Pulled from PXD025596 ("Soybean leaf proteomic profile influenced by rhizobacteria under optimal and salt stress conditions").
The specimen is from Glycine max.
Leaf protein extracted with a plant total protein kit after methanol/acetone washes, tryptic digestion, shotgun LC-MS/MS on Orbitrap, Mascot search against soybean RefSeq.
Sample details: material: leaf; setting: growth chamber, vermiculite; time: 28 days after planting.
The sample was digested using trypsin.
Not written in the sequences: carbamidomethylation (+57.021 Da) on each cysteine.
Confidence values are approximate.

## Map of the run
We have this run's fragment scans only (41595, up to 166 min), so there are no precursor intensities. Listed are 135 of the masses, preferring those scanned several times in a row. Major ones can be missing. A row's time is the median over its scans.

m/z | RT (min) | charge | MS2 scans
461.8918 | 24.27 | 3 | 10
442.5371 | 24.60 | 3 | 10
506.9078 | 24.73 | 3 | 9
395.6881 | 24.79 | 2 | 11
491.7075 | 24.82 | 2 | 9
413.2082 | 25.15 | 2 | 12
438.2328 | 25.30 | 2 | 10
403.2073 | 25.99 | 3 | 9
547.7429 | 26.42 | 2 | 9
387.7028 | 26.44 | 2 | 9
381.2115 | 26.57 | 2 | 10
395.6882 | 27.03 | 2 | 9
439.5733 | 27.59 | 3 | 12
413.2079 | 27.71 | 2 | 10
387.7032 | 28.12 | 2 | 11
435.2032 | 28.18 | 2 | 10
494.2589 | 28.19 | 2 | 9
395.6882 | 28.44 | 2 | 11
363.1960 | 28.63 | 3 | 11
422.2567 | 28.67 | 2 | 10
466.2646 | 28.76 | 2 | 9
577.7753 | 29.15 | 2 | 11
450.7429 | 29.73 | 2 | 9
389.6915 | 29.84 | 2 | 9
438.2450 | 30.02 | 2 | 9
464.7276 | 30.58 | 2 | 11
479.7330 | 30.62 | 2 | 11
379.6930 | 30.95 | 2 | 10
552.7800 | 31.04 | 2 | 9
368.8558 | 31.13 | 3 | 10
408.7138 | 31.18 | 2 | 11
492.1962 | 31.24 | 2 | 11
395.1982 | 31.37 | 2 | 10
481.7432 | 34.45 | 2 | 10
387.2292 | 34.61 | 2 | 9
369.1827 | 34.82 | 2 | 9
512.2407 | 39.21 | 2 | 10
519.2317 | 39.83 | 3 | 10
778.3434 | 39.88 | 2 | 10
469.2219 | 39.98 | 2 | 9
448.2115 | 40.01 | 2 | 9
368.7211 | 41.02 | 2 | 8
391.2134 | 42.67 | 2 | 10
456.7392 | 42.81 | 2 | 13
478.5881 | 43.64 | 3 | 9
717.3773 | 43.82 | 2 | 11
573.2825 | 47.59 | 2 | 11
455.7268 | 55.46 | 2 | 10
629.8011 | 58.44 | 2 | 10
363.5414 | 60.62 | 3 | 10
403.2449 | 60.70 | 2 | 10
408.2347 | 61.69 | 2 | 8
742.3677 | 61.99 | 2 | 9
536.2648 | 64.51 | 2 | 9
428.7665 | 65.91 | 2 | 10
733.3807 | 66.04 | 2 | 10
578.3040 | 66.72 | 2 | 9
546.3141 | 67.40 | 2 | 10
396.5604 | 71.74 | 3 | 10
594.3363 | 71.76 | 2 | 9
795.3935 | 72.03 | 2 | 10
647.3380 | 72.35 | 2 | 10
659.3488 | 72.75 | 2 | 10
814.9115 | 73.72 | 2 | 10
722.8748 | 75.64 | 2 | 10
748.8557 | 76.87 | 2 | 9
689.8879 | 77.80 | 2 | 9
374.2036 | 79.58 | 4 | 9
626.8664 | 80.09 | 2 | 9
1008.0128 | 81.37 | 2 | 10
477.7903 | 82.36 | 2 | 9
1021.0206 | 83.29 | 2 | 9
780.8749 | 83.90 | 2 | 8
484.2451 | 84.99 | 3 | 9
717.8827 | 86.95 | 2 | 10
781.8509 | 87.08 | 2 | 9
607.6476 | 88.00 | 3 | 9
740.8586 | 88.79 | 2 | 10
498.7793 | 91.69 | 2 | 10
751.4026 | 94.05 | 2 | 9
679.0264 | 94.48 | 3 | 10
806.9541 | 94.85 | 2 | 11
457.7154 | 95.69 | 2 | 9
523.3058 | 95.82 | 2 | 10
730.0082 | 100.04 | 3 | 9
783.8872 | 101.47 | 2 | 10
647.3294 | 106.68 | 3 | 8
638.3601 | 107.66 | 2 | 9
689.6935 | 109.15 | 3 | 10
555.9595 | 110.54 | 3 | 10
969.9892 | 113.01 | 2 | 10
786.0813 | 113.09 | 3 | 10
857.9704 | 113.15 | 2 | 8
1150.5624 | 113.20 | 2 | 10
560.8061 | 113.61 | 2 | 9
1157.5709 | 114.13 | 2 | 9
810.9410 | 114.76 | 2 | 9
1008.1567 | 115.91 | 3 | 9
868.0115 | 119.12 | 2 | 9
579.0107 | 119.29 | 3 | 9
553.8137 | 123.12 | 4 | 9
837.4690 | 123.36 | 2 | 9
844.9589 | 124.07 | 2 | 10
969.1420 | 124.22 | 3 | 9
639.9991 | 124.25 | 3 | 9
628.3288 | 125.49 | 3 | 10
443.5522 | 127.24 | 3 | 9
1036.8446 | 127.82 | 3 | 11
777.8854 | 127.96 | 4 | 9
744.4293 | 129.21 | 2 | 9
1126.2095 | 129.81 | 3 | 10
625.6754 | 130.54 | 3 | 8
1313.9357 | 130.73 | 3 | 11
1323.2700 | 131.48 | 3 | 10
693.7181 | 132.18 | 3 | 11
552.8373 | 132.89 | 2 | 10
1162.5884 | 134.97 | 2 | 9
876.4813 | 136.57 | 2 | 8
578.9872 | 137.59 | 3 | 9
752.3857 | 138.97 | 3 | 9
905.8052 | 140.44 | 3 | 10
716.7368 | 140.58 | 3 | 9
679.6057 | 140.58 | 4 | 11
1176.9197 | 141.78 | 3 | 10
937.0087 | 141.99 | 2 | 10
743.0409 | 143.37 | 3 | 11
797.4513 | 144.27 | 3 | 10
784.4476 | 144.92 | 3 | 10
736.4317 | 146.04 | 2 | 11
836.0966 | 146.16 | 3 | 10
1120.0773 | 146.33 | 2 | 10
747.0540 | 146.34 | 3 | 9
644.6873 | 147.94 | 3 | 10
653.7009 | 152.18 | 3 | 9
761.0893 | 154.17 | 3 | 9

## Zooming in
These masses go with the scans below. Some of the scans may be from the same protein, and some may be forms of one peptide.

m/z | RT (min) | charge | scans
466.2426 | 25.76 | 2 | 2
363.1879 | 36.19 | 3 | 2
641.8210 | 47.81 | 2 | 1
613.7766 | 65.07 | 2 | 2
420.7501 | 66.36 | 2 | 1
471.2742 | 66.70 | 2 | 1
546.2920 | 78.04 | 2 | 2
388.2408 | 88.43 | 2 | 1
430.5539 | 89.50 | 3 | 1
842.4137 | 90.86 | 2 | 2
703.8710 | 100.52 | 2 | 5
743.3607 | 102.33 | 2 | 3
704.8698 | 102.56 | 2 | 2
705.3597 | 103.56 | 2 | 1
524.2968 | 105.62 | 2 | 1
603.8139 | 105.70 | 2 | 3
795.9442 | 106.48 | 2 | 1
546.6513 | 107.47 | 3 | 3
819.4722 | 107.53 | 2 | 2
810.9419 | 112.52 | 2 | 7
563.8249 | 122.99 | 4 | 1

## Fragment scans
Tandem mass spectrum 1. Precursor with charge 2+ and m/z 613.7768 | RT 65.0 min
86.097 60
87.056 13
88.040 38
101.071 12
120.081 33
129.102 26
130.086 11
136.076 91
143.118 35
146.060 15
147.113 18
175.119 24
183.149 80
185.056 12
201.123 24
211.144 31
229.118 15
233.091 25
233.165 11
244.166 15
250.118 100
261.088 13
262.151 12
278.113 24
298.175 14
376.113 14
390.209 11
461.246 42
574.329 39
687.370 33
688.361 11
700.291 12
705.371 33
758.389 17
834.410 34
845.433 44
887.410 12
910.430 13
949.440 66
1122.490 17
Peak labels: 86.097 L/I immonium, 87.056 a1, 88.040 D immonium, 101.071 Q immonium, 136.076 Y immonium, 175.119 y1, 250.118 a2, 261.088 b2-17, 262.151 y2, 278.113 b2, 376.113 b3-17, 390.209 y3, 461.246 y4, 574.329 y5, 705.371 y6, 834.410 y7, 949.440 y8
Rank 1: NYDEMLAQSR
How sure: confident, 99%
Source protein: ATP-dependent Clp protease proteolytic subunit (LOC100806258, A0A0R0HZ75)

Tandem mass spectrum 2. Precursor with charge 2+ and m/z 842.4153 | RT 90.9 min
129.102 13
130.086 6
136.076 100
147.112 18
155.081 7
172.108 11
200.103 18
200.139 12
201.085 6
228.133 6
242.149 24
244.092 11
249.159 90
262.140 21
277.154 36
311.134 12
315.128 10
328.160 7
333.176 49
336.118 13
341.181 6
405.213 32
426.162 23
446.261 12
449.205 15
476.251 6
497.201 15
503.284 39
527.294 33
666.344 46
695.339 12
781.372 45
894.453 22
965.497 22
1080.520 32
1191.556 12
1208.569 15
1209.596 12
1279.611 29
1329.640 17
Peak labels: 129.102 y1-18, 130.086 y1-17, 136.076 Y immonium, 147.112 y1, 172.108 internal QA-28, 200.103 internal QA, 242.149 internal LQ, 244.092 internal QD, 249.159 a2, 262.140 y2, 277.154 b2, 315.128 internal AQD, 328.160 internal QAQ, 333.176 y3, 336.118 internal DYG, 405.213 b3, 446.261 y4, 449.205 internal IDYG, 476.251 b4, 503.284 y5, 666.344 y6, 695.339 y13-18(2+), 781.372 y7, 894.453 y8, 965.497 y9, 1080.520 y10, 1191.556 y11-17, 1208.569 y11, 1279.611 y12
Rank 1: YLQAQDAIDYGIADK
How sure: confident, 99%
Source protein: ATP-dependent Clp protease proteolytic subunit (LOC100806258, A0A0R0HZ75)

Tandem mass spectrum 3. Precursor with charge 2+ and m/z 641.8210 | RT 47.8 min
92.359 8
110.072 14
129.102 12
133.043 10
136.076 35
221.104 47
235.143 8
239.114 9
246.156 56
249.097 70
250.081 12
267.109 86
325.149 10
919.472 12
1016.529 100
Peak labels: 110.072 H immonium, 239.114 a2, 246.156 y2, 249.097 b2-18, 267.109 b2, 919.472 y9, 1016.529 y10
Rank 1: EHPGSTIVTDAR
How sure: probable, 90%
Source protein: phosphoglucomutase (alpha-D-glucose-1,6-bisphosphate-dependent) (LOC100810397, I1NDA5)

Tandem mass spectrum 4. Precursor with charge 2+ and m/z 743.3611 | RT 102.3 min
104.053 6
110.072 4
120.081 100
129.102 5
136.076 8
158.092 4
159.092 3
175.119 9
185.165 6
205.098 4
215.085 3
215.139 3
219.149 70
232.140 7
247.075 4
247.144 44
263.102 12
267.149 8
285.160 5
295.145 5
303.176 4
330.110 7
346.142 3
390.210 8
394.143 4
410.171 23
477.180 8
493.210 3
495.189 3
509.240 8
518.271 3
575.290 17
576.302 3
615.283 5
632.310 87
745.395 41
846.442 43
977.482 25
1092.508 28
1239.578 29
Peak labels: 104.053 M immonium, 120.081 F immonium, 158.092 y1-17, 175.119 y1, 215.139 internal TI, 219.149 a2, 232.140 y2, 247.075 internal DM, 247.144 b2, 263.102 internal FD, 267.149 internal FF-28, 295.145 internal FF, 303.176 y3, 390.210 y4, 394.143 internal FDM, 410.171 internal FFD, 495.189 internal FDMT, 509.240 b4, 518.271 y5, 575.290 y6, 615.283 y7-17, 632.310 y7, 745.395 y8, 846.442 y9, 977.482 y10, 1092.508 y11, 1239.578 y12
Rank 1: VFFDMTIGGQSAGR
How sure: confident, 99%
Source protein: Peptidyl-prolyl cis-trans isomerase 1 (Cyp1, Q8W171) (or a close relative)

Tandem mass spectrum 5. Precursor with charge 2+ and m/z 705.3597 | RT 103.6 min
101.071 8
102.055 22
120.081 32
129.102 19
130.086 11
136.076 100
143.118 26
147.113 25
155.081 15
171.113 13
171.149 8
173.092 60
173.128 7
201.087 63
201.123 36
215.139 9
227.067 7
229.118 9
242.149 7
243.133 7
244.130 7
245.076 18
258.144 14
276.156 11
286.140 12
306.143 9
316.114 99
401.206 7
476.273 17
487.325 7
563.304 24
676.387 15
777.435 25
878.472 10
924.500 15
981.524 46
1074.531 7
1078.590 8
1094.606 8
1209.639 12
Peak labels: 102.055 E immonium, 120.081 F immonium, 129.102 y1-18, 130.086 y1-17, 143.118 internal LG-28, 147.113 y1, 171.113 internal LG, 173.092 a2, 173.128 internal LS-28, 201.087 b2, 201.123 internal LS, 215.139 internal TL, 227.067 internal ED-18, 229.118 internal DL, 243.133 internal IE, 245.076 internal ED, 258.144 y2-18, 276.156 y2, 286.140 internal DLG, 306.143 internal GFT, 316.114 b3, 476.273 y4, 563.304 y5, 676.387 y6, 777.435 y7, 924.500 y8, 981.524 y9, 1094.606 y10, 1209.639 y11
Rank 1: AEDLGFTLSSIEK
How sure: confident, 99%
Source protein: a variant or close relative of DUF1118 domain-containing protein (LOC100783904, A0A0R0JJ40)

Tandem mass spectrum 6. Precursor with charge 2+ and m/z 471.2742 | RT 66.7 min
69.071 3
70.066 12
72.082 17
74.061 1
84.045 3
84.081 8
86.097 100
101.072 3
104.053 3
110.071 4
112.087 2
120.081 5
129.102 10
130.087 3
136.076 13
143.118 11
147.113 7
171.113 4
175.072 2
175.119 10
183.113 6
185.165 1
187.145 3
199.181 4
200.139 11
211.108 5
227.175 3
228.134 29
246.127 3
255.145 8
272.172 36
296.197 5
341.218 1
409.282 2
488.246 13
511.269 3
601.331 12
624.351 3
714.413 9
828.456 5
Peak labels: 70.066 P immonium, 84.045 E-18 immonium, 86.097 L/I immonium, 112.087 R-17 immonium, 175.119 y1, 199.181 internal II-28, 200.139 a2, 211.108 b2-17, 227.175 internal II, 228.134 b2, 255.145 y2-17, 272.172 y2, 341.218 b3, 488.246 y4, 601.331 y5, 714.413 y6, 828.456 y7
Rank 1: INIISEPR
How sure: confident, 99%
Source protein: phosphoglucomutase (alpha-D-glucose-1,6-bisphosphate-dependent) (LOC100810397, I1NDA5)

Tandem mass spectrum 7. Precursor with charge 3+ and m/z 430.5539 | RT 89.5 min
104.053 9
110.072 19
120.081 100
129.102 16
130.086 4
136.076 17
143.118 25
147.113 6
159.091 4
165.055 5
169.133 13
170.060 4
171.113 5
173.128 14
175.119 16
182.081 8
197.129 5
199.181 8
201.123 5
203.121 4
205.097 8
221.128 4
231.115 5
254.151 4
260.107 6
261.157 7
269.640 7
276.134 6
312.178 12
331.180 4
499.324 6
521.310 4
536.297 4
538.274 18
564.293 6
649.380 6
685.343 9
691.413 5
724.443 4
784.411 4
Peak labels: 104.053 M immonium, 110.072 H immonium, 120.081 F immonium, 175.119 y1, 203.121 internal MV-28, 205.097 b2, 231.115 internal MV, 260.107 internal GAM, 269.640 y4(2+), 276.134 b3, 312.178 y2, 538.274 y4, 685.343 y5, 784.411 y6
Rank 1: FGAMVVFPEHR
How sure: confident, 99%
Source protein: Lysosomal Pro-X carboxypeptidase (LOC100804985, I1MVH2)

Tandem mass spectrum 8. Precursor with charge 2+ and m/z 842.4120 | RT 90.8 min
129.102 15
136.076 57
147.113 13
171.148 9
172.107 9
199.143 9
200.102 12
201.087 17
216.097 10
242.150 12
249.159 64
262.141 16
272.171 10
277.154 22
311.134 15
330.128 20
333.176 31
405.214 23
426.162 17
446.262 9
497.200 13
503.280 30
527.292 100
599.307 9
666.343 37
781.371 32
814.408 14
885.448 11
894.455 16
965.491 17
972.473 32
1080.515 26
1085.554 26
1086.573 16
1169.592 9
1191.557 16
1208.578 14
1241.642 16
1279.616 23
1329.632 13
Same precursor as scan 2 and at about the same time. The peaks in common include scan 2's y5, y6, y7, y8, y9, y10, y11 and y12.
Peak labels: 129.102 y1-18, 136.076 Y immonium, 147.113 y1, 172.107 internal QA-28, 200.102 internal QA, 242.150 internal LQ, 249.159 a2, 262.141 y2, 277.154 b2, 333.176 y3, 405.214 b3, 446.262 y4, 503.280 y5, 666.343 y6, 781.371 y7, 885.448 b8-18, 894.455 y8, 965.491 y9, 1080.515 y10, 1191.557 y11-17, 1208.578 y11, 1279.616 y12
Rank 1: YLQAQDAIDYGIADK
How sure: confident, 99%
Source protein: ATP-dependent Clp protease proteolytic subunit (LOC100806258, A0A0R0HZ75)
Likely interfering peptide: AEELGVLSAATDPGTPR, 2+, precursor 842.43. Ions: 201.087 b2, 272.171 y2, 330.128 b3, 527.292 y5, 599.307 b6, 814.408 y8, 972.473 y10, 1085.554 y11, 1241.642 y13

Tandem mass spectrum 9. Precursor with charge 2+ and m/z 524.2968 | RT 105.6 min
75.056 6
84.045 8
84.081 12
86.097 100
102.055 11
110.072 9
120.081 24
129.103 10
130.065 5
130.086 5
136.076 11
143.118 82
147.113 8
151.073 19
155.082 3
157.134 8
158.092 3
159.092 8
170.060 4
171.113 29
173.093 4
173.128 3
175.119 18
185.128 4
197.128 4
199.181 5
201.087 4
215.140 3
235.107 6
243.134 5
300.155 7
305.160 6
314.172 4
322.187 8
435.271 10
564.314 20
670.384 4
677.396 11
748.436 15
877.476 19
Peak labels: 84.045 E-18 immonium, 86.097 L/I immonium, 102.055 E immonium, 120.081 F immonium, 143.118 a2, 157.134 internal AI-28, 158.092 y1-17, 171.113 b2, 173.093 internal EA-28, 175.119 y1, 185.128 internal AI, 201.087 internal EA, 215.140 internal IE-28, 243.134 internal IE, 300.155 b3, 305.160 y2-17, 314.172 internal IEA, 322.187 y2, 435.271 y3, 564.314 y4, 677.396 y5, 748.436 y6, 877.476 y7
Rank 1: GIEAIEIFR
How sure: confident, 99%
Source protein: phosphoglucomutase (alpha-D-glucose-1,6-bisphosphate-dependent) (LOC100810397, I1NDA5)

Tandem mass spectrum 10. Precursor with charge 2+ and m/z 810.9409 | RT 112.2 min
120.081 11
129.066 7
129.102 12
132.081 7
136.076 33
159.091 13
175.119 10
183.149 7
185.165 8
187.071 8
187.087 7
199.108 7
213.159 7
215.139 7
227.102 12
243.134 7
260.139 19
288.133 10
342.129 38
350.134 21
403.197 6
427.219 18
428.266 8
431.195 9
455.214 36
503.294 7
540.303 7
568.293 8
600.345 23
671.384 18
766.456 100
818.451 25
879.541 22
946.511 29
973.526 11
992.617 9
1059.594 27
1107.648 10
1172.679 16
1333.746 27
Peak labels: 120.081 F immonium, 136.076 Y immonium, 175.119 y1, 187.071 b2, 350.134 b3, 431.195 b4-18, 503.294 y5, 600.345 y6, 671.384 y7, 818.451 y8, 946.511 y9, 1059.594 y10, 1172.679 y11
Rank 1: EGYVLLQFAPAVGTR
How sure: confident, 99%
Source protein: Uncharacterized protein (LOC100789252, I1KXQ8)
Likely interfering peptide: TWPEDIIPLQPVGR, 2+, precursor 810.94. Ions: 288.133 b2, 766.456 y7, 879.541 y8, 992.617 y9, 1107.648 y10, 1333.746 y12

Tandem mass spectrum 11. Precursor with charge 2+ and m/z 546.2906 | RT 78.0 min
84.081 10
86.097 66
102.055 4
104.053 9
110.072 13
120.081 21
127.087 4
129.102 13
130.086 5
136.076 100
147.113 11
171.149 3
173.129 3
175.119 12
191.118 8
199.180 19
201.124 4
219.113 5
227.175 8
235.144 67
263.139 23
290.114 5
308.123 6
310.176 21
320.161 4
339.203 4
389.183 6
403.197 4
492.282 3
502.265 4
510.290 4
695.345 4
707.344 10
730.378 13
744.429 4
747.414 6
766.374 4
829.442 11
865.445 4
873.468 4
Peak labels: 84.081 K-17 immonium, 86.097 L/I immonium, 129.102 y1-18, 130.086 y1-17, 136.076 Y immonium, 147.113 y1, 173.129 internal SI-28, 201.124 internal SI, 235.144 a2, 263.139 b2, 290.114 internal GYS-18, 308.123 internal GYS, 310.176 y2, 320.161 internal YVG, 492.282 y4-18, 510.290 y4, 730.378 y6, 829.442 y7
Rank 1: VYVGYSIYK
How sure: confident, 99%
Source protein: Uncharacterized protein (LOC100789252, I1KXQ8)

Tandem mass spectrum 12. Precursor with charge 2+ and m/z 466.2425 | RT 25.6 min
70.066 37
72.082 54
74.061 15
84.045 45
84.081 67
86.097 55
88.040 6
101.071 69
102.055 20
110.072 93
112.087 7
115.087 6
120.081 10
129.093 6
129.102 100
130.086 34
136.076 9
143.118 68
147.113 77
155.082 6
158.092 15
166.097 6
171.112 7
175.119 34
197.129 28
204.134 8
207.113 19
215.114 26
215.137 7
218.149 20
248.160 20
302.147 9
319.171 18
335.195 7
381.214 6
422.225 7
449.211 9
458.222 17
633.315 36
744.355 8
Peak labels: 70.066 P immonium, 72.082 V immonium, 74.061 T immonium, 84.045 Q-17 immonium, 84.081 K-17 immonium, 101.071 Q immonium, 129.102 y1-18, 130.086 y1-17, 143.118 a2, 147.113 y1, 171.112 b2, 248.160 y2, 335.195 y3, 422.225 y4, 633.315 y6, 744.355 y7-17
Rank 1: AVQPNSSTK
How sure: probable, 90%
Source protein: ATP-dependent Clp protease proteolytic subunit (LOC100806258, A0A0R0HZ75)

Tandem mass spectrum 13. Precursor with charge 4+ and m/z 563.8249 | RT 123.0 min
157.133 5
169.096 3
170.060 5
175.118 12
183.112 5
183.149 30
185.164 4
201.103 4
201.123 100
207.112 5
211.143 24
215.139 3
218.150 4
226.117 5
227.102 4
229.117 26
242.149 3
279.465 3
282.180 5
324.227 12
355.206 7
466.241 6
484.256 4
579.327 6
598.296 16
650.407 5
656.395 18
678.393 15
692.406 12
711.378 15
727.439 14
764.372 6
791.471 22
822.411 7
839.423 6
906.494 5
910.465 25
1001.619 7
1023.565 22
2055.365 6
Peak labels: 183.149 internal IP-28, 201.123 a2, 211.143 internal IP, 218.150 y2, 229.117 b2, 242.149 internal QL, 324.227 internal LIP, 355.206 y3, 466.241 y4-18, 484.256 y4, 598.296 y5, 711.378 y6, 822.411 y7-17, 839.423 y7, 906.494 b9, 910.465 y8, 1023.565 y9
Rank 1: DLVLSHGALIPLLAQLNEHAK
How sure: likely, 65%
Alternatives: DLVLSHGALLPLLAQLNEHAK, unlikely, 30%
Source protein: Importin subunit alpha (LOC100808498, I1MGI7)

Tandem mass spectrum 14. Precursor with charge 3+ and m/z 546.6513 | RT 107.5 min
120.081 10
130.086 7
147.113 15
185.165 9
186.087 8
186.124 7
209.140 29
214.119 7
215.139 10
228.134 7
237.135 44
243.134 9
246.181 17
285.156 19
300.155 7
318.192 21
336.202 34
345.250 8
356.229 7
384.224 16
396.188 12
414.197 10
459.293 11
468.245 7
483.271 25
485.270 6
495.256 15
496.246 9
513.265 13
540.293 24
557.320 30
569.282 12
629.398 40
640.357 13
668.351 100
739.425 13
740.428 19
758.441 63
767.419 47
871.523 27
Peak labels: 120.081 F immonium, 130.086 y1-17, 147.113 y1, 186.087 internal GQ, 186.124 internal NV-28, 209.140 a2, 214.119 internal NV, 215.139 internal IE-28, 228.134 internal QV, 237.135 b2, 243.134 internal IE, 246.181 y2, 285.156 internal GQV, 300.155 internal IEG, 318.192 b3-18, 336.202 b3, 345.250 y3, 384.224 internal GLNV, 414.197 internal EGLN, 459.293 y4, 483.271 b4, 540.293 b5, 629.398 y6, 640.357 a6, 668.351 b6, 739.425 a7, 740.428 y7-18, 758.441 y7, 767.419 b7, 871.523 y8
Rank 1: HVVFGQVIEGLNVVK
How sure: confident, 99%
Source protein: Peptidyl-prolyl cis-trans isomerase 1 (Cyp1, Q8W171)

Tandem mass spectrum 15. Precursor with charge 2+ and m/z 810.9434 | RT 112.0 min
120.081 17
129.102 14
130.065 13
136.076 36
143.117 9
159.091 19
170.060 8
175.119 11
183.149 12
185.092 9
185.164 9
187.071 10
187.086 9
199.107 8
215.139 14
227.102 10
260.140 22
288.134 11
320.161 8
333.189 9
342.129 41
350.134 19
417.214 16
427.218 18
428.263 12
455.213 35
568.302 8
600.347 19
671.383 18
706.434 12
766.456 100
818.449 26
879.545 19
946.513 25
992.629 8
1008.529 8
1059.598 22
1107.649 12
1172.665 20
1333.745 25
The same precursor as scan 10 and at about the same time. Recurring here: scan 10's b3, y1, y6, y7, y8, y9, y10 and y11.
Peak labels: 120.081 F immonium, 136.076 Y immonium, 175.119 y1, 187.071 b2, 320.161 internal GYV, 333.189 y3, 350.134 b3, 600.347 y6, 671.383 y7, 818.449 y8, 946.513 y9, 1059.598 y10, 1172.665 y11
Rank 1: EGYVLLQFAPAVGTR
How sure: confident, 99%
Source protein: Uncharacterized protein (LOC100789252, I1KXQ8)
Likely interfering peptide: TWPEDIIPLQPVGR, 2+, precursor 810.94. Ions: 288.134 b2, 428.263 y4, 766.456 y7, 879.545 y8, 992.629 y9, 1107.649 y10, 1333.745 y12

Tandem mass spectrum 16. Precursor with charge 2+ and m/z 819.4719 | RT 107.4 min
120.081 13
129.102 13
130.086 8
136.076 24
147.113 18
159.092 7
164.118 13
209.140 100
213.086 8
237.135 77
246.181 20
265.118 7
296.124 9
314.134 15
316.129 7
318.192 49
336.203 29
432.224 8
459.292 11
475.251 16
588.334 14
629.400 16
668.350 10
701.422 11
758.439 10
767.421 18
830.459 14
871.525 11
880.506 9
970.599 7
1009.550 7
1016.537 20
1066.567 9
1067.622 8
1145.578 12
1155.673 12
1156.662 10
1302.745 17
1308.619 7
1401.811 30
The same neutral mass as scan 14, in a different charge state and at about the same time. The peaks in common include that scan's b6, b7, y1, y2, y4, y6, y7 and y8.
Peak labels: 120.081 F immonium, 129.102 y1-18, 130.086 y1-17, 147.113 y1, 209.140 a2, 237.135 b2, 246.181 y2, 318.192 b3-18, 336.203 b3, 432.224 internal VFGQ, 459.292 y4, 629.400 y6, 668.350 b6, 758.439 y7, 767.421 b7, 871.525 y8, 880.506 b8, 970.599 y9, 1009.550 b9, 1066.567 b10, 1155.673 y11, 1302.745 y12, 1401.811 y13
Rank 1: HVVFGQVIEGLNVVK
How sure: confident, 99%
Source protein: Peptidyl-prolyl cis-trans isomerase 1 (Cyp1, Q8W171)

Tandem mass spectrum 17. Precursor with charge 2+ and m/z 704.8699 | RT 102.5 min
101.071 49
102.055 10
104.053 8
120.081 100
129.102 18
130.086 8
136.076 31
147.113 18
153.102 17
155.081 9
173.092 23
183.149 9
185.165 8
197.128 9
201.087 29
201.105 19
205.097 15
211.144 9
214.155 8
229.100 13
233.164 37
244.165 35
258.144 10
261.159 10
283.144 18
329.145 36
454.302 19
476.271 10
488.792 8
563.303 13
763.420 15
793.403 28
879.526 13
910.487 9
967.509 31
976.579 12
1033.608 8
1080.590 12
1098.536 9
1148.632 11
Peak labels: 101.071 Q immonium, 102.055 E immonium, 120.081 F immonium, 129.102 y1-18, 130.086 y1-17, 147.113 y1, 173.092 a2, 201.087 b2, 205.097 internal GF, 258.144 y2-18, 329.145 b3, 476.271 y4, 563.303 y5, 763.420 y7, 910.487 y8, 967.509 y9, 1080.590 y10
Rank 1: AEQLGFSLSSIEK
How sure: confident, 99%
Source protein: DUF1118 domain-containing protein (LOC100783904, A0A0R0JJ40)
Likely interfering peptide: LFDGPPTNLPLPK, 2+, precursor 704.90. Ions: 244.165 y2, 261.159 b2, 454.302 y4, 879.526 y8, 976.579 y9, 1033.608 y10, 1148.632 y11

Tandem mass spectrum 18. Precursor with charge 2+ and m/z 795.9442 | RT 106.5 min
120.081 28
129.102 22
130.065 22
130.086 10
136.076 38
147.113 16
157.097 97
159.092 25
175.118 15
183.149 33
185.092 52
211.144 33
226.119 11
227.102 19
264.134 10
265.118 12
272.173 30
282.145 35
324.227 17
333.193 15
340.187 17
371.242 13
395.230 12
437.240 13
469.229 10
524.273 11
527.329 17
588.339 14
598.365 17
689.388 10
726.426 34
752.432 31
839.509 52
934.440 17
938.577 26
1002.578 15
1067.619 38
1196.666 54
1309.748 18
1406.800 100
Peak labels: 157.097 a2, 175.118 y1, 183.149 internal PI-28, 185.092 b2, 211.144 internal PI, 264.134 b3-18, 272.173 y2, 282.145 b3, 340.187 internal PIE, 371.242 y3, 395.230 b4, 437.240 internal PPIE, 469.229 internal PIEE, 524.273 b5, 527.329 y5, 598.365 y6, 726.426 y7, 752.432 y14(2+), 839.509 y8, 938.577 y9, 1067.619 y10, 1196.666 y11, 1309.748 y12, 1406.800 y13
Rank 1: SPPIEEVIQAGVVPR
How sure: confident, 99%
Source protein: Importin subunit alpha (LOC100808498, I1MGI7)

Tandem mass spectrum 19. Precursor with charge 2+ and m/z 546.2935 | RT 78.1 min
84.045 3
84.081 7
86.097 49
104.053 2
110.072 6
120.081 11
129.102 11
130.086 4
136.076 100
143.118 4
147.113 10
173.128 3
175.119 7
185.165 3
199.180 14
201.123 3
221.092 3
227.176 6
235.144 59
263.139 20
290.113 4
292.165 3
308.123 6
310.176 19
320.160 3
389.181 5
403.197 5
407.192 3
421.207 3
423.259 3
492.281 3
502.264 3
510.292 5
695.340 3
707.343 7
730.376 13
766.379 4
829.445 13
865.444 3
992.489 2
The same precursor as scan 11 and at about the same time. Recurring here: scan 11's b2, y1, y2, y4, y6 and y7.
Peak labels: 84.081 K-17 immonium, 86.097 L/I immonium, 129.102 y1-18, 130.086 y1-17, 136.076 Y immonium, 147.113 y1, 173.128 internal SI-28, 201.123 internal SI, 221.092 internal GY, 235.144 a2, 263.139 b2, 290.113 internal GYS-18, 292.165 y2-18, 308.123 internal GYS, 310.176 y2, 320.160 internal YVG, 407.192 internal VGYS, 421.207 internal GYSI, 423.259 y3, 492.281 y4-18, 510.292 y4, 730.376 y6, 829.445 y7
Rank 1: VYVGYSIYK
How sure: confident, 99%
Source protein: Uncharacterized protein (LOC100789252, I1KXQ8)

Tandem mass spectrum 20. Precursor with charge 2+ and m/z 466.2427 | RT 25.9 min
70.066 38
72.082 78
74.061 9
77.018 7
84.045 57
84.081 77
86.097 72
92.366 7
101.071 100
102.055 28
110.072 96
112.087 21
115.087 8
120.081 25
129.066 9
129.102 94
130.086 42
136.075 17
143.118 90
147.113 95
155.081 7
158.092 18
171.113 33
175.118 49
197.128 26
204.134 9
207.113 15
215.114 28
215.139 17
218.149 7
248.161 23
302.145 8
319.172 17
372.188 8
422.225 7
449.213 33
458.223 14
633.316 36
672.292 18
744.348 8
The same precursor as scan 12 and at about the same time. Shared peaks include that scan's b2, y1, y2, y4 and y6.
Peak labels: 70.066 P immonium, 72.082 V immonium, 74.061 T immonium, 84.045 Q-17 immonium, 84.081 K-17 immonium, 101.071 Q immonium, 129.102 y1-18, 130.086 y1-17, 143.118 a2, 147.113 y1, 171.113 b2, 248.161 y2, 372.188 y7-18(2+), 422.225 y4, 633.316 y6, 744.348 y7-17
Rank 1: AVQPNSSTK
How sure: probable, 90%
Source protein: ATP-dependent Clp protease proteolytic subunit (LOC100806258, A0A0R0HZ75)

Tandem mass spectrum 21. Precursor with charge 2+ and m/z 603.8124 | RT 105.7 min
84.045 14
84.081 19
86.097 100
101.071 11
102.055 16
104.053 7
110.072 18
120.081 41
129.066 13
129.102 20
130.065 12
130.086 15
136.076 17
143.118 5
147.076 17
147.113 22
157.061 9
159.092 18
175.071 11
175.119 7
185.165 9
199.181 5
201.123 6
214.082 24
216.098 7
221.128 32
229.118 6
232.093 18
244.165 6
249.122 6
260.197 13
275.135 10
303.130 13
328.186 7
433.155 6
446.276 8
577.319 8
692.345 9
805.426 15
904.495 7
Peak labels: 84.081 K-17 immonium, 86.097 L/I immonium, 101.071 internal GA-28, 104.053 M immonium, 129.066 internal GA, 129.102 y1-18, 130.086 y1-17, 147.076 a2, 147.113 y1, 157.061 b2-18, 159.092 W immonium, 175.071 b2, 201.123 internal ID-28, 214.082 b3-18, 216.098 internal SGA, 229.118 internal ID, 232.093 b3, 260.197 y2, 275.135 a4, 303.130 b4, 328.186 internal VID, 433.155 internal DMW, 446.276 y3, 577.319 y4, 692.345 y5, 805.426 y6, 904.495 y7
Rank 1: SSGAVIDMWIK
How sure: confident, 99%
Source protein: ATP-dependent Clp protease proteolytic subunit (LOC100806258, A0A0R0HZ75)

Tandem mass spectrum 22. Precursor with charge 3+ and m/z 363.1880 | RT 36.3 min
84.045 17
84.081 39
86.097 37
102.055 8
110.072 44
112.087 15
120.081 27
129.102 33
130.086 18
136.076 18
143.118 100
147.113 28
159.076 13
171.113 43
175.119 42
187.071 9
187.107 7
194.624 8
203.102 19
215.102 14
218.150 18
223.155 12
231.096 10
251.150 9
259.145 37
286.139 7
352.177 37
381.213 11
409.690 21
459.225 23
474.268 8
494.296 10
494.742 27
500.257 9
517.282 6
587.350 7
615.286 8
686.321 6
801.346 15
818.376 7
Peak labels: 84.045 E-18 immonium, 102.055 E immonium, 112.087 R-17 immonium, 143.118 a2, 159.076 internal DA-28, 171.113 b2, 175.119 y1, 187.071 internal DA, 187.107 internal VD-28, 194.624 y3(2+), 215.102 internal VD, 259.145 y4(2+), 286.139 internal AVD, 352.177 y6(2+), 409.690 y7(2+), 459.225 y8(2+), 494.742 y9(2+), 500.257 y4-17, 517.282 y4, 615.286 y5-17, 686.321 y6-17, 801.346 y7-17, 818.376 y7
Rank 1: VAVDADEGRR
How sure: confident, 99%
Source protein: Importin subunit alpha (LOC100808498, I1MGI7)

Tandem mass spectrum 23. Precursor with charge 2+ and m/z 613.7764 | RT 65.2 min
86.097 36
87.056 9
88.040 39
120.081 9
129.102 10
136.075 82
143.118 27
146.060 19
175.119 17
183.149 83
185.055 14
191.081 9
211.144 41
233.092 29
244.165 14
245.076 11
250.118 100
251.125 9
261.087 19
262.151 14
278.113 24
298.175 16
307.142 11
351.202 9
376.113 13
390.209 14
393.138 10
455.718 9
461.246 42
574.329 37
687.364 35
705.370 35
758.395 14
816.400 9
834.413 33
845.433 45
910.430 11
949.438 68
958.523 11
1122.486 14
The same precursor as scan 1 and at about the same time. Recurring here: scan 1's y1, y2, y3, y4, y5, y6, y7 and y8.
Peak labels: 86.097 L/I immonium, 87.056 a1, 88.040 D immonium, 136.075 Y immonium, 175.119 y1, 245.076 internal DE, 250.118 a2, 261.087 b2-17, 262.151 y2, 278.113 b2, 376.113 b3-17, 390.209 y3, 393.138 b3, 461.246 y4, 574.329 y5, 687.364 y6-18, 705.370 y6, 816.400 y7-18, 834.413 y7, 949.438 y8
Rank 1: NYDEMLAQSR
How sure: confident, 99%
Source protein: ATP-dependent Clp protease proteolytic subunit (LOC100806258, A0A0R0HZ75)

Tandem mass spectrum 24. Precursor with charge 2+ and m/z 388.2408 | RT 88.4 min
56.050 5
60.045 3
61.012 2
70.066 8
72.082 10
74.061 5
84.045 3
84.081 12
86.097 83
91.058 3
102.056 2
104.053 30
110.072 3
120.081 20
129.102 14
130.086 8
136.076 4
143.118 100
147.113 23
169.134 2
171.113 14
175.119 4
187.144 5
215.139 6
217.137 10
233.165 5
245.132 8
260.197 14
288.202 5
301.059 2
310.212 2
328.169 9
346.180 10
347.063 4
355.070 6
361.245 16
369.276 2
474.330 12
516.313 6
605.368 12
Peak labels: 74.061 T immonium, 84.081 K-17 immonium, 86.097 L/I immonium, 104.053 M immonium, 129.102 y1-18, 130.086 y1-17, 143.118 a2, 147.113 y1, 171.113 b2, 187.144 internal LT-28, 215.139 internal LT, 217.137 internal LM-28, 245.132 internal LM, 260.197 y2, 328.169 internal MLT-18, 346.180 internal MLT, 361.245 y3, 474.330 y4, 605.368 y5
Rank 1: GLMLTLK
How sure: probable, 90%
Source protein: 4Fe-4S ferredoxin-type domain-containing protein (LOC100499826, I1MEF5)

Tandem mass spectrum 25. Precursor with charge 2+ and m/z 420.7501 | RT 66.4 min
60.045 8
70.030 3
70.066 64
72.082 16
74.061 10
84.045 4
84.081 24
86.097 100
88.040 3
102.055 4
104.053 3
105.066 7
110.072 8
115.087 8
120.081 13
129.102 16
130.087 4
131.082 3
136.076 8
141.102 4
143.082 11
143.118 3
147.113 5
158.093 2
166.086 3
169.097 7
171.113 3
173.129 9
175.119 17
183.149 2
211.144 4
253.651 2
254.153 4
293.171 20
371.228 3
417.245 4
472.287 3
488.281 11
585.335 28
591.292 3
Peak labels: 70.066 P immonium, 84.045 E-18 immonium, 86.097 L/I immonium, 102.055 E immonium, 115.087 a2, 141.102 internal PA-28, 143.082 b2, 158.093 y1-17, 169.097 internal PA, 175.119 y1, 183.149 internal LP-28, 211.144 internal LP, 293.171 y5(2+), 417.245 y3, 488.281 y4, 585.335 y5
Rank 1: AALPALER
How sure: confident, 99%
Source protein: Importin subunit alpha (LOC100808498, I1MGI7)

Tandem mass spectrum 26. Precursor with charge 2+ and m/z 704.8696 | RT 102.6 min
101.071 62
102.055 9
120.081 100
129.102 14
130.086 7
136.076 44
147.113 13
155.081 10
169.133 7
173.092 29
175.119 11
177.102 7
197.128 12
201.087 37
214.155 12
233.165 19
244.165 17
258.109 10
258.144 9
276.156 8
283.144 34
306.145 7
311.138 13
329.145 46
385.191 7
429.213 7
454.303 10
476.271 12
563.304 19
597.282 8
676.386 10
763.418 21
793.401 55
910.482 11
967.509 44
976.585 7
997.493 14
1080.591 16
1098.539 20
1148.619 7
Same precursor as scan 17 and at about the same time. The peaks in common include scan 17's b3, y1, y4, y5, y7, y8, y9 and y10.
Peak labels: 101.071 Q immonium, 102.055 E immonium, 120.081 F immonium, 129.102 y1-18, 130.086 y1-17, 147.113 y1, 173.092 a2, 201.087 b2, 258.109 internal EQ, 258.144 y2-18, 276.156 y2, 311.138 b3-18, 329.145 b3, 476.271 y4, 563.304 y5, 676.386 y6, 763.418 y7, 910.482 y8, 967.509 y9, 1080.591 y10
Rank 1: AEQLGFSLSSIEK
How sure: confident, 99%
Source protein: DUF1118 domain-containing protein (LOC100783904, A0A0R0JJ40)
Likely interfering peptide: FYTGFPVYCVR, 2+, precursor 704.84. Ions: 175.119 y1, 597.282 y4, 793.401 y6, 997.493 y8, 1098.539 y9

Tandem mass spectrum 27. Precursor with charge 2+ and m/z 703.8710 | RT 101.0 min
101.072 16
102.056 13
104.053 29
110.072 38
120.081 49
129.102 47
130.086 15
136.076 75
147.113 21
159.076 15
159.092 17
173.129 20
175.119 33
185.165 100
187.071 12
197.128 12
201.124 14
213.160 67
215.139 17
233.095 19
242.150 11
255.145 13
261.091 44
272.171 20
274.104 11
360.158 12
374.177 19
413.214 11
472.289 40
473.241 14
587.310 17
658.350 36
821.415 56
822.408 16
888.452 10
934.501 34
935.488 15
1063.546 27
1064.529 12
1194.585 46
Peak labels: 102.056 E immonium, 104.053 M immonium, 136.076 Y immonium, 159.076 internal AD-28, 173.129 internal VT-28, 175.119 y1, 185.165 a2, 187.071 internal AD, 201.124 internal VT, 213.160 b2, 233.095 internal ME-28, 255.145 y2-17, 261.091 internal ME, 272.171 y2, 360.158 internal VME, 374.177 internal MEL, 472.289 y4, 473.241 b4, 587.310 y5, 658.350 y6, 821.415 y7, 934.501 y8, 1063.546 y9, 1194.585 y10
Rank 1: IVMELYADVTPR
How sure: confident, 99%
Source protein: Peptidyl-prolyl cis-trans isomerase 1 (Cyp1, Q8W171)

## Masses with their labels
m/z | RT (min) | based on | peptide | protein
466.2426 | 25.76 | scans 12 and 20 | AVQPNSSTK | ATP-dependent Clp protease proteolytic subunit (A0A0R0HZ75)
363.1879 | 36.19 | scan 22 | VAVDADEGRR | Importin subunit alpha (I1MGI7)
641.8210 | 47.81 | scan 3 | EHPGSTIVTDAR | phosphoglucomutase (alpha-D-glucose-1,6-bisphosphate-dependent) (I1NDA5)
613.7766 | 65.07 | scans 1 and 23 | NYDEMLAQSR | ATP-dependent Clp protease proteolytic subunit (A0A0R0HZ75)
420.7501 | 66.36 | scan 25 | AALPALER | Importin subunit alpha (I1MGI7)
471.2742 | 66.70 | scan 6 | INIISEPR | phosphoglucomutase (alpha-D-glucose-1,6-bisphosphate-dependent) (I1NDA5)
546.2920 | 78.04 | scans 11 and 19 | VYVGYSIYK | Uncharacterized protein (I1KXQ8)
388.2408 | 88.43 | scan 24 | GLMLTLK | 4Fe-4S ferredoxin-type domain-containing protein (I1MEF5)
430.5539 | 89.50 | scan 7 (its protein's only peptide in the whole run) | FGAMVVFPEHR | Lysosomal Pro-X carboxypeptidase (I1MVH2) (rests on one peptide)
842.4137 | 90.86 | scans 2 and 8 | YLQAQDAIDYGIADK | ATP-dependent Clp protease proteolytic subunit (A0A0R0HZ75)
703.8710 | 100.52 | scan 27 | IVMELYADVTPR | Cyp1
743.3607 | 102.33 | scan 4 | VFFDMTIGGQSAGR | Cyp1 (or a close relative)
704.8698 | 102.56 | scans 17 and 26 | AEQLGFSLSSIEK | DUF1118 domain-containing protein (A0A0R0JJ40)
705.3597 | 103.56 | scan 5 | AEDLGFTLSSIEK | a variant or close relative of DUF1118 domain-containing protein (A0A0R0JJ40)
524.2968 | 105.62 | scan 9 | GIEAIEIFR | phosphoglucomutase (alpha-D-glucose-1,6-bisphosphate-dependent) (I1NDA5)
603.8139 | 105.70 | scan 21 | SSGAVIDMWIK | ATP-dependent Clp protease proteolytic subunit (A0A0R0HZ75)
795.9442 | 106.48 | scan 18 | SPPIEEVIQAGVVPR | Importin subunit alpha (I1MGI7)
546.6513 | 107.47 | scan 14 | HVVFGQVIEGLNVVK | Cyp1
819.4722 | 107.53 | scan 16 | HVVFGQVIEGLNVVK | Cyp1
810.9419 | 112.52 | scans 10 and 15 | EGYVLLQFAPAVGTR | Uncharacterized protein (I1KXQ8)
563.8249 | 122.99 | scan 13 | DLVLSHGALIPLLAQLNEHAK (I or L uncertain) | Importin subunit alpha (I1MGI7)

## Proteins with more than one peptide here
- Scans 1, 2, 8, 12, 20, 21 and 23: 4 peptides of ATP-dependent Clp protease proteolytic subunit (LOC100806258, A0A0R0HZ75). These scans cover residues 254-262, 271-281, 316-330 and 345-354 of its 372 residues.
- Scans 3, 6 and 9: 3 peptides of phosphoglucomutase (alpha-D-glucose-1,6-bisphosphate-dependent) (LOC100810397, I1NDA5). These scans cover residues 370-381, 483-490 and 496-504 of its 619 residues.
- Scans 4, 14, 16 and 27: 3 peptides of Peptidyl-prolyl cis-trans isomerase 1 (Cyp1, Q8W171). These scans cover residues 6-31 and 133-147 of its 172 residues. 1 of the peptides could also come from a close relative.
- Scans 5, 17 and 26: 2 peptides of DUF1118 domain-containing protein (LOC100783904, A0A0R0JJ40) or of its close relatives.
- Scans 10, 11, 15 and 19: 2 peptides of Uncharacterized protein (LOC100789252, I1KXQ8). These scans cover residues 88-96 and 123-137 of its 269 residues.
- Scans 13, 18, 22 and 25: 4 peptides of Importin subunit alpha (LOC100808498, I1MGI7). These scans cover residues 18-27, 107-121, 196-216 and 244-251 of its 531 residues.